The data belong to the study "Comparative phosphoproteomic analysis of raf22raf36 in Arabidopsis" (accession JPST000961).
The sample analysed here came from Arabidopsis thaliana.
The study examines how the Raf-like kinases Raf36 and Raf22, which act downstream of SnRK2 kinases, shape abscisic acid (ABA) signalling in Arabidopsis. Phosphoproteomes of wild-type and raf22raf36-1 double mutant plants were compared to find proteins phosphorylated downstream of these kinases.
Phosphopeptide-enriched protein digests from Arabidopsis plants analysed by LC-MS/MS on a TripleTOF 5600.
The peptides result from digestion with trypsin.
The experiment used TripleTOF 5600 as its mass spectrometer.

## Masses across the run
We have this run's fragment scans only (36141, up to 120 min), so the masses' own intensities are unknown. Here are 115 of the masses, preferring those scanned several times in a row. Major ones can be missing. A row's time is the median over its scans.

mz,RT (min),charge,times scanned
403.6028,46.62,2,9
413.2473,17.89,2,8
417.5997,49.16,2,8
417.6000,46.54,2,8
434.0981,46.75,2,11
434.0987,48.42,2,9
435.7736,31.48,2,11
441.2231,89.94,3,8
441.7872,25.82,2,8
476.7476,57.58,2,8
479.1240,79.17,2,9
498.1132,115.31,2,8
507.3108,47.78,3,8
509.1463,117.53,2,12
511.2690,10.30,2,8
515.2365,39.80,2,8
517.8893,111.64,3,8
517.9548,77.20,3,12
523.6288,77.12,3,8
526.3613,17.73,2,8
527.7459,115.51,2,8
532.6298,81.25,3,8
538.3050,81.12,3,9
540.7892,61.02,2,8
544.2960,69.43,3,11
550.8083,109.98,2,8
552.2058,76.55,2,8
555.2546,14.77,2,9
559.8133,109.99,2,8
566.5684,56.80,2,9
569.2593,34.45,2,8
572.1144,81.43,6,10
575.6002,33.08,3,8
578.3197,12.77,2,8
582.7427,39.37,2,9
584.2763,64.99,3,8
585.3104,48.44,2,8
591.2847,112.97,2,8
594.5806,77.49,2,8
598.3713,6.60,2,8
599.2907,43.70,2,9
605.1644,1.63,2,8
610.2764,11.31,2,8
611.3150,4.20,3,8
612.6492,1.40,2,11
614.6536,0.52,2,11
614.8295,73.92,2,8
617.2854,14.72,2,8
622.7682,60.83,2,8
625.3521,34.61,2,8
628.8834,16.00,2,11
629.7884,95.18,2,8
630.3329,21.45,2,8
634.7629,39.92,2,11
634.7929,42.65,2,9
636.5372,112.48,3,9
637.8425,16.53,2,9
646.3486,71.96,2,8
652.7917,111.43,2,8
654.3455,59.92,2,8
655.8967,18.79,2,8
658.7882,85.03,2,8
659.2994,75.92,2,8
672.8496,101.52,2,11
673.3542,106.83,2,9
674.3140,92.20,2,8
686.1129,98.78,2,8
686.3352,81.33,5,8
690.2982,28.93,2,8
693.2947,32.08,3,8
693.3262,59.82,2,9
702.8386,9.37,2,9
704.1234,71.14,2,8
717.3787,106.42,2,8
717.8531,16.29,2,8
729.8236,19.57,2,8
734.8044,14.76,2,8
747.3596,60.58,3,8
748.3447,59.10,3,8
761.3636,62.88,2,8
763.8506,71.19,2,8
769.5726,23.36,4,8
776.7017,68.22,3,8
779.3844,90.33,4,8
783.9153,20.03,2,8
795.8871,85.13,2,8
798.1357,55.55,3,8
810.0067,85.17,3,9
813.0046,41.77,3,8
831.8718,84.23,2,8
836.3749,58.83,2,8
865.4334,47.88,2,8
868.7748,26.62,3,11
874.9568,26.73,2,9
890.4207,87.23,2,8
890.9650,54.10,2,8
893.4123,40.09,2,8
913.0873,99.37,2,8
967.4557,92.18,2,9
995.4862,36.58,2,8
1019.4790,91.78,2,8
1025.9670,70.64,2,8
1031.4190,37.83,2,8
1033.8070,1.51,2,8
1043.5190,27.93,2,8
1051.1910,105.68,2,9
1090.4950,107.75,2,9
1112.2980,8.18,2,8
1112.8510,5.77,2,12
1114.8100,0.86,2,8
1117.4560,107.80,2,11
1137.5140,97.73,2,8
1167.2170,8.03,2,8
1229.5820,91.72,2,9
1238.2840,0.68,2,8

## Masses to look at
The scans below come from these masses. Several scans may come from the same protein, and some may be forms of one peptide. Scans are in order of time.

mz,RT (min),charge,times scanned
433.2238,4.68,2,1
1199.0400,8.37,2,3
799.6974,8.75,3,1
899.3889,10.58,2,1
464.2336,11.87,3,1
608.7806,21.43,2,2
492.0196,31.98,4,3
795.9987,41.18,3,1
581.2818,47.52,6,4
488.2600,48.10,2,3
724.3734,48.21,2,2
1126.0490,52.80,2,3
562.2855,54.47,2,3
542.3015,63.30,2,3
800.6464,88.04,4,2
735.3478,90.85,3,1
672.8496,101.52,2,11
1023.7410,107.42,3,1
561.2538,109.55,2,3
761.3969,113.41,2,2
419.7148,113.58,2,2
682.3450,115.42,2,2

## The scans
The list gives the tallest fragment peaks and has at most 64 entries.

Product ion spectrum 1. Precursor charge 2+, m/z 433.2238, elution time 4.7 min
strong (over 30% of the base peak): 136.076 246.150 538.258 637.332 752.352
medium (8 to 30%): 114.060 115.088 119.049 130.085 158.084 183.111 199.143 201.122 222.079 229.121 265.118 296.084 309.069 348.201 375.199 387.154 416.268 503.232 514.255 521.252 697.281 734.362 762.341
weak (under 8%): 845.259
Top hit: LDVYEAR - 98%
Source protein: Glutathione S-transferase F2 (GSTF2, P46422) (or a close relative)
Interpreted peaks: 136.076 imm. Y | 201.122 a2 | 229.121 b2 | 375.199 y3 | 538.258 y4 | 637.332 y5 | 752.352 y6

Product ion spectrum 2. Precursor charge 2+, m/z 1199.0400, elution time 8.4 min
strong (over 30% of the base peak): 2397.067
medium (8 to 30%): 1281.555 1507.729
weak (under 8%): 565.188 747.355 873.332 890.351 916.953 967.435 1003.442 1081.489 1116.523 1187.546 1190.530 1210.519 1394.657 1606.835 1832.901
Top hit: DNYGDPEVIIAENGYGEDLGEK - 90%
Source protein: Beta-D-glucopyranosyl abscisate beta-glucosidase (BGLU18, Q9SE50)
Interpreted peaks: 565.188 b5 | 747.355 y7 | 873.332 b8-NH3 | 890.351 b8 | 916.953 y17++ | 967.435 y9 | 1003.442 b9 | 1081.489 y10 | 1116.523 b10 | 1187.546 b11 | 1190.530 p-NH3++ | 1210.519 y11 | 1281.555 y12 | 1394.657 y13 | 1507.729 y14 | 1832.901 y17 | 2397.067 p

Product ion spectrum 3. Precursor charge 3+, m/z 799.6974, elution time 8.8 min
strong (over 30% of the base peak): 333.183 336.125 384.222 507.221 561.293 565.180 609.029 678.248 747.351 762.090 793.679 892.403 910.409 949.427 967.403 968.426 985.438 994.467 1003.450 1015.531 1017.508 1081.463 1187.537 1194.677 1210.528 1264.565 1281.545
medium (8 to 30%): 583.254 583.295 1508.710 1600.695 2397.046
The same neutral mass as scan 2, at another charge and at about the same time. Recurring here: that scan's b5, b9, b11, y7, y11 and y12.
Top hit: DNYGDPEVIIAENGYGEDLGEK - 90%
Source protein: Beta-D-glucopyranosyl abscisate beta-glucosidase (BGLU18, Q9SE50)
Interpreted peaks: 333.183 y3 | 561.293 y5 | 565.180 b5 | 747.351 y7 | 793.679 p-H2O+++ | 892.403 y8-H2O | 910.409 y8 | 949.427 y9-H2O | 985.438 b9-H2O | 994.467 y19-NH3++ | 1003.450 b9 | 1081.463 y10 | 1187.537 b11 | 1210.528 y11 | 1281.545 y12

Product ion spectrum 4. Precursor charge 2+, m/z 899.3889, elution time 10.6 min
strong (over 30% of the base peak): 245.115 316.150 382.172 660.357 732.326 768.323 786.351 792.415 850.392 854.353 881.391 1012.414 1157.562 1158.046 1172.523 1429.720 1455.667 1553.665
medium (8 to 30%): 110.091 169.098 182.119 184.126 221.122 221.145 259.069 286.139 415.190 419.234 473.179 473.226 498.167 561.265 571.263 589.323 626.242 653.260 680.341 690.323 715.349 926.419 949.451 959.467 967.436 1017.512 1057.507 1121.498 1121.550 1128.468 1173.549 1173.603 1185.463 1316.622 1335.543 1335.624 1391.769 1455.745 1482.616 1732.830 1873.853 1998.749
Top hit: ALAY[+79.9663]STVGTLDYM[+15.9949]APE - 40%; ALAYS[+79.9663]TVGTLDYM[+15.9949]APE - 5%
Source protein: non-specific serine/threonine protein kinase (MYH9.10, F4KFD4), if the peptide is right
Interpreted peaks (best match): 245.115 y2 | 316.150 y3 | 626.242 y5 | 768.323 b7-H2O | 786.351 b7 | 850.392 p-H3PO4++ | 854.353 y7 | 926.419 b9-H2O | 1012.414 y9 | 1057.507 b10 | 1172.523 b11 | 1482.616 b13 | 1553.665 b14

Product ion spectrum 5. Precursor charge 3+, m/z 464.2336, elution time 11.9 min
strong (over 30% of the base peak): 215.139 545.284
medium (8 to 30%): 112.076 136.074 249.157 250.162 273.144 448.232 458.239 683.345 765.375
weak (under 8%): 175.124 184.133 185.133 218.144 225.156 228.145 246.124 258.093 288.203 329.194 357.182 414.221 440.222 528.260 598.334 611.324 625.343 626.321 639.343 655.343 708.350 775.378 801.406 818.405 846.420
Top hit: RAETPAGYPC[+57.0215]IR - 99%
Source protein: Germin-like protein subfamily 3 member 1 (GLP1, P94040)
Interpreted peaks: 136.074 imm. Y | 228.145 b2 | 273.144 y4++ | 288.203 y2 | 329.194 a3 | 357.182 b3 | 440.222 b4-H2O | 448.232 y3 | 458.239 b4 | 528.260 y4-NH3 | 545.284 y4 | 626.321 b6 | 683.345 b7 | 708.350 y5 | 765.375 y6 | 846.420 b8

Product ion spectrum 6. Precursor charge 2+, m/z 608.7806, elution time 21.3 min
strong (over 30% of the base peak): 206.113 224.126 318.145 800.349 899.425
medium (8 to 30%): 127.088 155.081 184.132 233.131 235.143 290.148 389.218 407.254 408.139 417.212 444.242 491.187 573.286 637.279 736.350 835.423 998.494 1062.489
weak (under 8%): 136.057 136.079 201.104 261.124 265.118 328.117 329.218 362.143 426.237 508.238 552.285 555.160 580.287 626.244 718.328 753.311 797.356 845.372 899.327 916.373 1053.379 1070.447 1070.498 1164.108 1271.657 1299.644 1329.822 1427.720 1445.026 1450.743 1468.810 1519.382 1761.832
Top hit: GPYVYEDM[+15.9949]VK - 99%
Source protein: Porphobilinogen deaminase, chloroplastic (HEMC, Q43316)
Interpreted peaks: 127.088 a2 | 155.081 b2 | 261.124 int(PY) | 290.148 a3 | 318.145 b3 | 329.218 y3-CH4SO | 389.218 a4 | 408.139 int(YED) | 417.212 b4 | 444.242 y4-CH4SO | 508.238 y4 | 573.286 y5-CH4SO | 580.287 b5 | 637.279 y5 | 736.350 y6-CH4SO | 800.349 y6 | 835.423 y7-CH4SO | 899.425 y7 | 1062.489 y8 | 1070.447 b9

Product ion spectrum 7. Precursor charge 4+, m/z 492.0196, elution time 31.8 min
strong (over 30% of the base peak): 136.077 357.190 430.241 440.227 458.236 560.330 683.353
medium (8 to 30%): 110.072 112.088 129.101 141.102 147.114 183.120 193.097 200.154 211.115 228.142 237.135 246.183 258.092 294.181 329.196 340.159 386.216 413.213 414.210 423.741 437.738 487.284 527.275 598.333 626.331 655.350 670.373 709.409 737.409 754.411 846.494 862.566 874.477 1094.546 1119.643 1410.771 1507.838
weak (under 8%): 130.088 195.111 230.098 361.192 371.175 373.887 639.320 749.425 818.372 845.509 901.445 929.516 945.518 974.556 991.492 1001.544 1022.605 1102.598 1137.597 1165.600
Against scan 5, this peptide measures about 574.37 Da heavier. Recurring here: scan 5's b2, b3, b4, b6 and b7. Shifted by that mass, divided by the ion's charge: scan 5's y2 to 862.566 (y7 here), y3 to 1022.605 (y8 here), y4 to 1119.643 (y9 here), y4++ to 560.330 (y9++ here).
Top hit: RAETPAGYPC[+57.0215]IRPIHVK - 99%
Source protein: Germin-like protein subfamily 3 member 1 (GLP1, P94040)
Interpreted peaks: 110.072 imm. H | 112.088 imm. R-NH3 | 130.088 y1-NH3 | 136.077 imm. Y | 147.114 y1 | 200.154 a2 | 211.115 b2-NH3 | 228.142 b2 | 230.098 int(PC[+57.0215]-CO) | 237.135 int(HV) | 246.183 y2 | 258.092 int(PC[+57.0215]) | 329.196 a3 | 340.159 b3-NH3 | 357.190 b3 | 371.175 int(PC[+57.0215]I) | 373.887 y9+++ | 430.241 a4 | 440.227 b4-H2O | 458.236 b4 | 527.275 int(PC[+57.0215]IR) | 560.330 y9++ | 598.333 a6 | 626.331 b6 | 670.373 y11++ | 683.353 b7 | 754.411 y13++ | 862.566 y7 | 1022.605 y8 | 1119.643 y9 | 1410.771 y12 | 1507.838 y13

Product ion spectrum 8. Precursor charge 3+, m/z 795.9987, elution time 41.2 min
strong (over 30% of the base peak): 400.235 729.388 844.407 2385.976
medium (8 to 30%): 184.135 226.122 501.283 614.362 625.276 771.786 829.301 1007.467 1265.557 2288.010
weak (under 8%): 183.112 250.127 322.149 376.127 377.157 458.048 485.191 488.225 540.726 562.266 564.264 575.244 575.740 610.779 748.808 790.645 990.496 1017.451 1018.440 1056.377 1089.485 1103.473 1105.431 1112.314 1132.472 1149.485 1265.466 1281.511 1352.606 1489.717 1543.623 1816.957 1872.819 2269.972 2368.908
Top hit: PQFDHQNS[+79.9663]SGSNYDDLTPQR - 90%; PQFDHQNSS[+79.9663]GSNYDDLTPQR - 10%
Source protein: Regulator of Vps4 activity in the MVB pathway protein (ISTL1, F4HUX0)
Interpreted peaks (best match): 226.122 b2 | 400.235 y3 | 501.283 y4 | 540.726 b10-H3PO4++ | 614.362 y5 | 625.276 b5 | 729.388 y6 | 771.786 b13++ | 829.301 b14++ | 844.407 y7 | 1007.467 y8 | 1265.466 b11 | 1265.557 y11 | 1281.511 b12-H3PO4 | 1352.606 y12 | 2385.976 p

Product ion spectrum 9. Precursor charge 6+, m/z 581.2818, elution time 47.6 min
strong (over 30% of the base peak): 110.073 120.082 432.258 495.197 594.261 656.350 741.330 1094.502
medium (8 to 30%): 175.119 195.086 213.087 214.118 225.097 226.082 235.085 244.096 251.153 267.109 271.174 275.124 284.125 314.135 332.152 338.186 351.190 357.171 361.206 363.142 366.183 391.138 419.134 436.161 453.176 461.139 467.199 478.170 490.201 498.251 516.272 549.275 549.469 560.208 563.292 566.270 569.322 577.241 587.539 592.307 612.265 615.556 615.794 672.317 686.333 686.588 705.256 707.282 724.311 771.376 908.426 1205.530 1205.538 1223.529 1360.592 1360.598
Top hit: NENHVFPDAIGHHIQNVTVHEGEHDSHGSIR - 90%
Source protein: Bet v I/Major latex protein domain-containing protein (At4g23680, A0A178V4S8)
Interpreted peaks: 110.073 imm. H | 120.082 imm. F | 175.119 y1 | 195.086 int(GH) | 213.087 int(PD) | 214.118 int(NV) | 225.097 int(SH) | 226.082 b2-H2O | 244.096 b2 | 267.109 int(HE) | 271.174 y2-NH3 | 275.124 int(HH) | 284.125 int(PDA) | 432.258 y4 | 453.176 int(HEGE) | 467.199 a4 | 478.170 b4-NH3 | 495.197 b4 | 516.272 int(HHIQ) | 566.270 a5 | 569.322 y5 | 577.241 b5-NH3 | 594.261 b5 | 612.265 y11++ | 656.350 y6 | 672.317 y18+++ | 724.311 b6-NH3 | 741.330 b6 | 771.376 y7 | 908.426 y8 | 1094.502 y10 | 1205.530 y11-H2O | 1223.529 y11 | 1360.598 y12

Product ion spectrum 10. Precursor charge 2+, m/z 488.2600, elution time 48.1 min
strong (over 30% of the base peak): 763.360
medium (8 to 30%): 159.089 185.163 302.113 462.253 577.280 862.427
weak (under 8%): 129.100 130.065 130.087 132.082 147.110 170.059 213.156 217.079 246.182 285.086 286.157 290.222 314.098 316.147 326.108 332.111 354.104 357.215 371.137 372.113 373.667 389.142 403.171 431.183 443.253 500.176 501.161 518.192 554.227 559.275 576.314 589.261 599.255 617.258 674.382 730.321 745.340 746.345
Top hit: IVWDSEVK - 99%
Source protein: ATP synthase epsilon chain, chloroplastic (atpE, P09468)
Interpreted peaks: 129.100 y1-H2O | 130.087 y1-NH3 | 147.110 y1 | 159.089 imm. W | 185.163 a2 | 213.156 b2 | 217.079 int(SE) | 246.182 y2 | 302.113 int(WD) | 316.147 int(SEV) | 357.215 y3-H2O | 373.667 y6-NH3++ | 389.142 int(WDS) | 462.253 y4 | 559.275 y5-H2O | 577.280 y5 | 745.340 y6-H2O | 763.360 y6 | 862.427 y7

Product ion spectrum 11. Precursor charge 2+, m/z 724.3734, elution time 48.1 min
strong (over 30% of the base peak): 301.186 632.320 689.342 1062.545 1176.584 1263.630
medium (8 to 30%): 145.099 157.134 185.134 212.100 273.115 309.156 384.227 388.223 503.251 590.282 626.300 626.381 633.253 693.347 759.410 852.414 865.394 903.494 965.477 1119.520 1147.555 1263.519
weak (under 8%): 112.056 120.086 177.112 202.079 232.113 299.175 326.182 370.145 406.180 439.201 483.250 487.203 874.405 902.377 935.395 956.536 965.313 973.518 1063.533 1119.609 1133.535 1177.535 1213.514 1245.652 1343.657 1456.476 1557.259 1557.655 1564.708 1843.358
Top hit: AISGGPLYVSDSPGK - 99%
Source protein: Probable galactinol--sucrose galactosyltransferase 6 (RFS6, Q8RX87)
Interpreted peaks: 157.134 a2 | 301.186 y3 | 388.223 y4 | 483.250 b6 | 503.251 y5 | 590.282 y6 | 632.320 y13++ | 689.342 y7 | 759.410 b8 | 852.414 y8 | 965.477 y9 | 1062.545 y10 | 1147.555 b12 | 1176.584 y12 | 1263.630 y13

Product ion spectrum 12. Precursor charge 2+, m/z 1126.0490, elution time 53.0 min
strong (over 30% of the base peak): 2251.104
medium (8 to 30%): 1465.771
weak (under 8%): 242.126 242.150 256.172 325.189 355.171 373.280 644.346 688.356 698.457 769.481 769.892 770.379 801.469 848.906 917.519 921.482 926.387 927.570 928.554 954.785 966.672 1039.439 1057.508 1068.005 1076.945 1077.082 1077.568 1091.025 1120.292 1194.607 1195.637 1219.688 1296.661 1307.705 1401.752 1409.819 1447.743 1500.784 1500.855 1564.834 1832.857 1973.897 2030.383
Top hit: ALAYS[+79.9663]TVGTLDYM[+15.9949]APEVLLK - 60%; ALAYST[+79.9663]VGTLDYM[+15.9949]APEVLLK - 20%; ALAY[+79.9663]STVGTLDYM[+15.9949]APEVLLK - 10%
Source protein: non-specific serine/threonine protein kinase (MYH9.10, F4KFD4)
Interpreted peaks (best match): 373.280 y3 | 688.356 b7-H3PO4 | 698.457 y6 | 769.481 y7 | 926.387 b9-H2O | 1057.508 b10 | 1077.082 p-H3PO4++ | 1194.607 y10 | 1307.705 y11 | 1447.743 y13-H2O | 1465.771 y13 | 1564.834 y14 | 1832.857 y16 | 1973.897 b18-H2O | 2251.104 p

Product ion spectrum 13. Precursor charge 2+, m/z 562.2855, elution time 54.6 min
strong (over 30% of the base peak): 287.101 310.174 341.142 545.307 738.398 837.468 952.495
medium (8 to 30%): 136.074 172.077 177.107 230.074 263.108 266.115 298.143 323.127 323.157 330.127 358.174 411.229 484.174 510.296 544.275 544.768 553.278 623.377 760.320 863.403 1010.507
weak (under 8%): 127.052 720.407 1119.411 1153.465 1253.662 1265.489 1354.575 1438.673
Top hit: GNDVDLSIYK - 99%
Source protein: Probable phospholipid hydroperoxide glutathione peroxidase 6, mitochondrial (GPX6, O48646)
Interpreted peaks: 136.074 imm. Y | 230.074 int(ND) | 287.101 b3 | 310.174 y2 | 330.127 int(DVD) | 484.174 b5-NH3 | 510.296 y4 | 553.278 p-H2O++ | 623.377 y5 | 738.398 y6 | 837.468 y7 | 952.495 y8

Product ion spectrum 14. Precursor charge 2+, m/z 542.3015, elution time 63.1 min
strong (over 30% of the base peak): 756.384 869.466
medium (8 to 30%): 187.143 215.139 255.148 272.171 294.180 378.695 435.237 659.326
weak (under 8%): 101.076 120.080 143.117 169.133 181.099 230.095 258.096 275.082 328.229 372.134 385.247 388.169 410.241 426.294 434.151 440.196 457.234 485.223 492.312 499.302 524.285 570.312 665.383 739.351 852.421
Top hit: TILPC[+57.0215]NLPR - 99%
Source protein: Porphobilinogen deaminase, chloroplastic (HEMC, Q43316)
Interpreted peaks: 187.143 a2 | 215.139 b2 | 255.148 y2-NH3 | 272.171 y2 | 275.082 int(C[+57.0215]N) | 372.134 int(PC[+57.0215]N) | 378.695 y6++ | 435.237 y7++ | 499.302 y4 | 659.326 y5 | 739.351 y6-NH3 | 756.384 y6 | 869.466 y7

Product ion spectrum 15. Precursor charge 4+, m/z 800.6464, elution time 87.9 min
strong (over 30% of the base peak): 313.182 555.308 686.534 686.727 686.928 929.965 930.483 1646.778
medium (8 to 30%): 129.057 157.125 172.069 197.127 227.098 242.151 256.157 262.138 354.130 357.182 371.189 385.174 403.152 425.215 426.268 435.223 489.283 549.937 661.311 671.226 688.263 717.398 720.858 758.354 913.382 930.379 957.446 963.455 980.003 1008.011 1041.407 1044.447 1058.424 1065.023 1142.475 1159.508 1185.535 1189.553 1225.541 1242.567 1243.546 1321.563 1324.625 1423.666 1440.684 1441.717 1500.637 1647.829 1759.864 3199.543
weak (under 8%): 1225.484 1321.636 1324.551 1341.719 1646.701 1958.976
Top hit: ALQLESADENNGVVIPEVHNSHEVENLDK - 90%
Source protein: T10O22.4 (Q9LM39)
Interpreted peaks: 242.151 int(LQ) | 262.138 y2 | 313.182 b3 | 371.189 int(QLE) | 426.268 b4 | 555.308 b5 | 661.311 y11++ | 929.965 y16++ | 957.446 b9 | 1008.011 y18++ | 1065.023 y19++ | 1185.535 b11 | 1225.541 b12-NH3 | 1242.567 b12 | 1321.636 y11 | 1324.625 b13-NH3 | 1423.666 b14-NH3 | 1440.684 b14 | 1646.778 y14 | 1759.864 y15 | 3199.543 p

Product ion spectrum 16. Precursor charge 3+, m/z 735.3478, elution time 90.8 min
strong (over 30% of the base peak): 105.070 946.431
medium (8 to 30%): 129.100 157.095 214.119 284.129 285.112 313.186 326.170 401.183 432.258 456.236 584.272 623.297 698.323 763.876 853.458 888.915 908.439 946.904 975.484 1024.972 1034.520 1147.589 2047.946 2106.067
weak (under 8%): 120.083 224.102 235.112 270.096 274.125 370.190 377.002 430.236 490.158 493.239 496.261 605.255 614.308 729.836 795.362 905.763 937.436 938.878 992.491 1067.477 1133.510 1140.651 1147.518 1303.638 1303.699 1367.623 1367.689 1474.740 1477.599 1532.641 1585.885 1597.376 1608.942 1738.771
Top hit: GVGVDGFNGGVIGS[+79.9663]PINQGSHR - 98%
Source protein: Protein MEI2-like 4 (ML4, Q9LYN7)
Interpreted peaks: 120.083 imm. F | 129.100 a2 | 157.095 b2 | 214.119 b3 | 313.186 b4 | 456.236 y4 | 623.297 y11++ | 698.323 y6 | 729.836 y14++ | 888.915 y17++ | 937.436 y18-H2O++ | 946.431 y18++ | 975.484 y20-H3PO4++ | 1034.520 y10-H3PO4 | 1147.589 y11-H3PO4 | 1303.699 y13-H3PO4 | 1474.740 y15-H3PO4 | 2047.946 y20

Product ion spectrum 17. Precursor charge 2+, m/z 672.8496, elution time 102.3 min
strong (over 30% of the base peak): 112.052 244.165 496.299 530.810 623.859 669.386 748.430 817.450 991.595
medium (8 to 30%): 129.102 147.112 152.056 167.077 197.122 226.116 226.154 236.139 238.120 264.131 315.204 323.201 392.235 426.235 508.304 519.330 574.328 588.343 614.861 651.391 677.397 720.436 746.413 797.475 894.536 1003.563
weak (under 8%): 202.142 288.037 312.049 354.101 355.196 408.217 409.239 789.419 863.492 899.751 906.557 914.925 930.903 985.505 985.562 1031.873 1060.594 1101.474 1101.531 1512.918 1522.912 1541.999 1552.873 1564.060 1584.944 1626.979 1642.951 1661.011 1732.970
Top hit: VSS[+79.9663]PPKPVSAAPK - 98%
Source protein: Serine/arginine-rich splicing factor SR45 (SR45, Q9SEE9)
Interpreted peaks: 129.102 y1-H2O | 147.112 y1 | 226.154 y2-H2O | 244.165 y2 | 315.204 y3 | 354.101 b3 | 355.196 int(PVSA) | 426.235 int(PVSAA) | 496.299 y10++ | 519.330 int(PPKPV) | 530.810 y11-H3PO4++ | 574.328 y12-H3PO4++ | 623.859 p-H3PO4++ | 651.391 y7-H2O | 669.386 y7 | 797.475 y8 | 894.536 y9 | 991.595 y10 | 1003.563 b11-H3PO4 | 1060.594 y11-H3PO4 | 1101.531 b11

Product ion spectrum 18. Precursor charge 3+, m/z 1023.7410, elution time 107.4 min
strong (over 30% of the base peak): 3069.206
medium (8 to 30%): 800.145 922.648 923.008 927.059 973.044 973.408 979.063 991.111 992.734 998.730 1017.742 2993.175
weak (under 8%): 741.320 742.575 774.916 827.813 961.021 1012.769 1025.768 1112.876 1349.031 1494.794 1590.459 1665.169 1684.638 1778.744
Top hit: unknown

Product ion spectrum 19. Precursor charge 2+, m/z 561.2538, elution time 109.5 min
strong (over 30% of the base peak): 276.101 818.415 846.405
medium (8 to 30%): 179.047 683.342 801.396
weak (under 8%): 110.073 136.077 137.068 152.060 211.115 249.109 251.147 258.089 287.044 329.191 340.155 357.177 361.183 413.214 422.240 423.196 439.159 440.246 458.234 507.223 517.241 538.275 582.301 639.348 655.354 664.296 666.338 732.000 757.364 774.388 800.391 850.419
Compared with scan 5, this peptide measures about 269.19 Da lighter. Recurring here: that scan's b4, b7 and b8. Shifted by that mass: that scan's y3 to 179.047 (y1 here), y4 to 276.101 (y2 here), y5 to 439.159 (y3 here).
Top hit: RAETPAGYPC[+57.0215] - 65%
Source protein: Germin-like protein subfamily 3 member 1 (GLP1, P94040), if the peptide is right
Interpreted peaks: 136.077 imm. Y | 179.047 y1 | 211.115 b2-NH3 | 258.089 y2-H2O | 276.101 y2 | 329.191 a3 | 340.155 b3-NH3 | 439.159 y3 | 458.234 b4 | 683.342 b7 | 818.415 a8 | 846.405 b8

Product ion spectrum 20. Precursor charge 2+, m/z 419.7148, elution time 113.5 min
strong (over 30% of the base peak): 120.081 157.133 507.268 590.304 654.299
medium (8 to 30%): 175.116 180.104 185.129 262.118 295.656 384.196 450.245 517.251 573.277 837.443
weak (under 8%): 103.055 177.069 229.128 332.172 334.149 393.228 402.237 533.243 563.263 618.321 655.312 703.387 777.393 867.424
Top hit: ALM[+15.9949]GGFAR - 99%
Source protein: ATP synthase epsilon chain, chloroplastic (atpE, P09468)
Interpreted peaks: 120.081 imm. F | 157.133 a2 | 175.116 y1 | 185.129 b2 | 229.128 y2-NH3 | 262.118 int(GGF) | 384.196 y7++ | 393.228 y3 | 450.245 y4 | 507.268 y5 | 590.304 y6-CH4SO | 654.299 y6 | 703.387 y7-CH4SO

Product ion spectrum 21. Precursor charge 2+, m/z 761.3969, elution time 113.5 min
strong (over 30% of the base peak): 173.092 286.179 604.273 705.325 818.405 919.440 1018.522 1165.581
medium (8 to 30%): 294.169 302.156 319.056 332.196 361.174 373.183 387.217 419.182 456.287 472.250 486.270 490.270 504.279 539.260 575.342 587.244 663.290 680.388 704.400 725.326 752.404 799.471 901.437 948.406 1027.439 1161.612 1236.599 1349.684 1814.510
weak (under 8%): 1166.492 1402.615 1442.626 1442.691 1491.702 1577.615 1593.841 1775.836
Top hit: TALAFVTLTNEGER - 99%
Source protein: Probable fructokinase-6, chloroplastic (At1g66430, Q9C524)
Interpreted peaks: 173.092 b2 | 286.179 b3 | 332.196 int(LAF) | 486.270 b5-H2O | 504.279 b5 | 587.244 y5-NH3 | 604.273 y5 | 704.400 b7 | 705.325 y6 | 752.404 p-H2O++ | 799.471 b8-H2O | 818.405 y7 | 901.437 y8-H2O | 919.440 y8 | 1018.522 y9 | 1161.612 b11 | 1165.581 y10 | 1236.599 y11 | 1349.684 y12

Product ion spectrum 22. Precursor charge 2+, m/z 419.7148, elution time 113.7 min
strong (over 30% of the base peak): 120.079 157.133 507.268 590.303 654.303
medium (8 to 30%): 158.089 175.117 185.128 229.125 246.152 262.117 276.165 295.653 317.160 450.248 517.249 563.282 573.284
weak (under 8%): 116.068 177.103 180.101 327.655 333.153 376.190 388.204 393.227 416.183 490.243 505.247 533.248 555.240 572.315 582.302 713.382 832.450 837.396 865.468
Same precursor as scan 20 and at about the same time. The peaks in common include scan 20's b2, y1, y3, y4, y5 and y6.
Top hit: ALM[+15.9949]GGFAR - 99%
Source protein: ATP synthase epsilon chain, chloroplastic (atpE, P09468)
Interpreted peaks: 120.079 imm. F | 157.133 a2 | 175.117 y1 | 185.128 b2 | 229.125 y2-NH3 | 246.152 y2 | 262.117 int(GGF) | 295.653 y6-CH4SO++ | 327.655 y6++ | 333.153 int(GGFA) | 393.227 y3 | 450.248 y4 | 490.243 y5-NH3 | 507.268 y5 | 590.303 y6-CH4SO | 654.303 y6

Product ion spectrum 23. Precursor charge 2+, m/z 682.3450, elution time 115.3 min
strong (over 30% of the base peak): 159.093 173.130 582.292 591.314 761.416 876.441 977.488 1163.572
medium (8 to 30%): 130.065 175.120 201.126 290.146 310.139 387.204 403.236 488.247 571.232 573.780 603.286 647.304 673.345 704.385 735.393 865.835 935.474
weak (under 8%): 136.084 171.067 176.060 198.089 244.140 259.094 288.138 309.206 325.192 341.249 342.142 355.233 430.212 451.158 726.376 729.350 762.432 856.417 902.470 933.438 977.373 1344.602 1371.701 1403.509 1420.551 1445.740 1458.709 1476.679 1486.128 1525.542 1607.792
Top hit: ALAVYDKDTPDR - 45%
Source protein: Protein RADIALIS-like 5 (RL5, Q8GW75) (or a close relative), if the peptide is right
Interpreted peaks: 175.120 y1 | 290.146 y2 | 355.233 b4 | 387.204 y3 | 430.212 b8-NH3++ | 488.247 y4 | 673.345 p-H2O++ | 761.416 b7 | 876.441 b8 | 977.488 b9

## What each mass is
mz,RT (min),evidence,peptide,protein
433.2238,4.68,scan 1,LDVYEAR,GSTF2 (or a close relative)
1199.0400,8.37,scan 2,DNYGDPEVIIAENGYGEDLGEK,BGLU18
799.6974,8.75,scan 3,DNYGDPEVIIAENGYGEDLGEK,BGLU18
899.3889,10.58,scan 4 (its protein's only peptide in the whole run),ALAY[+79.9663]STVGTLDYM[+15.9949]APE (only a guess),"MYH9.10, if the peptide is right (rests on one peptide)"
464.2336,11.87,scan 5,RAETPAGYPC[+57.0215]IR,GLP1
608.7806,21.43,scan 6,GPYVYEDM[+15.9949]VK,HEMC
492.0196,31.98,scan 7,RAETPAGYPC[+57.0215]IRPIHVK,GLP1
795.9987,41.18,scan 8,PQFDHQNS[+79.9663]SGSNYDDLTPQR (site uncertain),ISTL1
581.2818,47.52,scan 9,NENHVFPDAIGHHIQNVTVHEGEHDSHGSIR,Bet v I/Major latex protein domain-containing protein (A0A178V4S8)
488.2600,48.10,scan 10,IVWDSEVK,atpE
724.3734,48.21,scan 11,AISGGPLYVSDSPGK,RFS6
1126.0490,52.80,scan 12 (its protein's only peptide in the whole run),ALAYS[+79.9663]TVGTLDYM[+15.9949]APEVLLK (site uncertain),MYH9.10 (rests on one peptide)
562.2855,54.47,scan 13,GNDVDLSIYK,GPX6
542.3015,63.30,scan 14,TILPC[+57.0215]NLPR,HEMC
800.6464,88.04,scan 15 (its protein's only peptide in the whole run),ALQLESADENNGVVIPEVHNSHEVENLDK,T10O22.4 (Q9LM39) (rests on one peptide)
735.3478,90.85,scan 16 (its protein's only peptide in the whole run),GVGVDGFNGGVIGS[+79.9663]PINQGSHR,ML4 (rests on one peptide)
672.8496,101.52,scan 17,VSS[+79.9663]PPKPVSAAPK,SR45
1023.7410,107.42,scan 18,unknown,-
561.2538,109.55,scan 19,RAETPAGYPC[+57.0215] (uncertain),"GLP1, if the peptide is right"
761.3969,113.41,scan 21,TALAFVTLTNEGER,At1g66430
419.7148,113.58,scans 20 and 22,ALM[+15.9949]GGFAR,atpE
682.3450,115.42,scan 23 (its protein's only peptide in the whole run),ALAVYDKDTPDR (only a guess),"RL5 (or a close relative), if the peptide is right (rests on one peptide)"

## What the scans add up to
- Scans 5 and 7: 2 peptides of Germin-like protein subfamily 3 member 1 (GLP1, P94040). These scans cover residues 29-45 of its 208 residues. Scan 19 may belong here too.
- Scans 6 and 14: 2 peptides of Porphobilinogen deaminase, chloroplastic (HEMC, Q43316). These scans cover residues 166-174 and 353-362 of its 382 residues.
- Scans 10, 20 and 22: 2 peptides of ATP synthase epsilon chain, chloroplastic (atpE, P09468). These scans cover residues 13-20 and 61-68 of its 132 residues.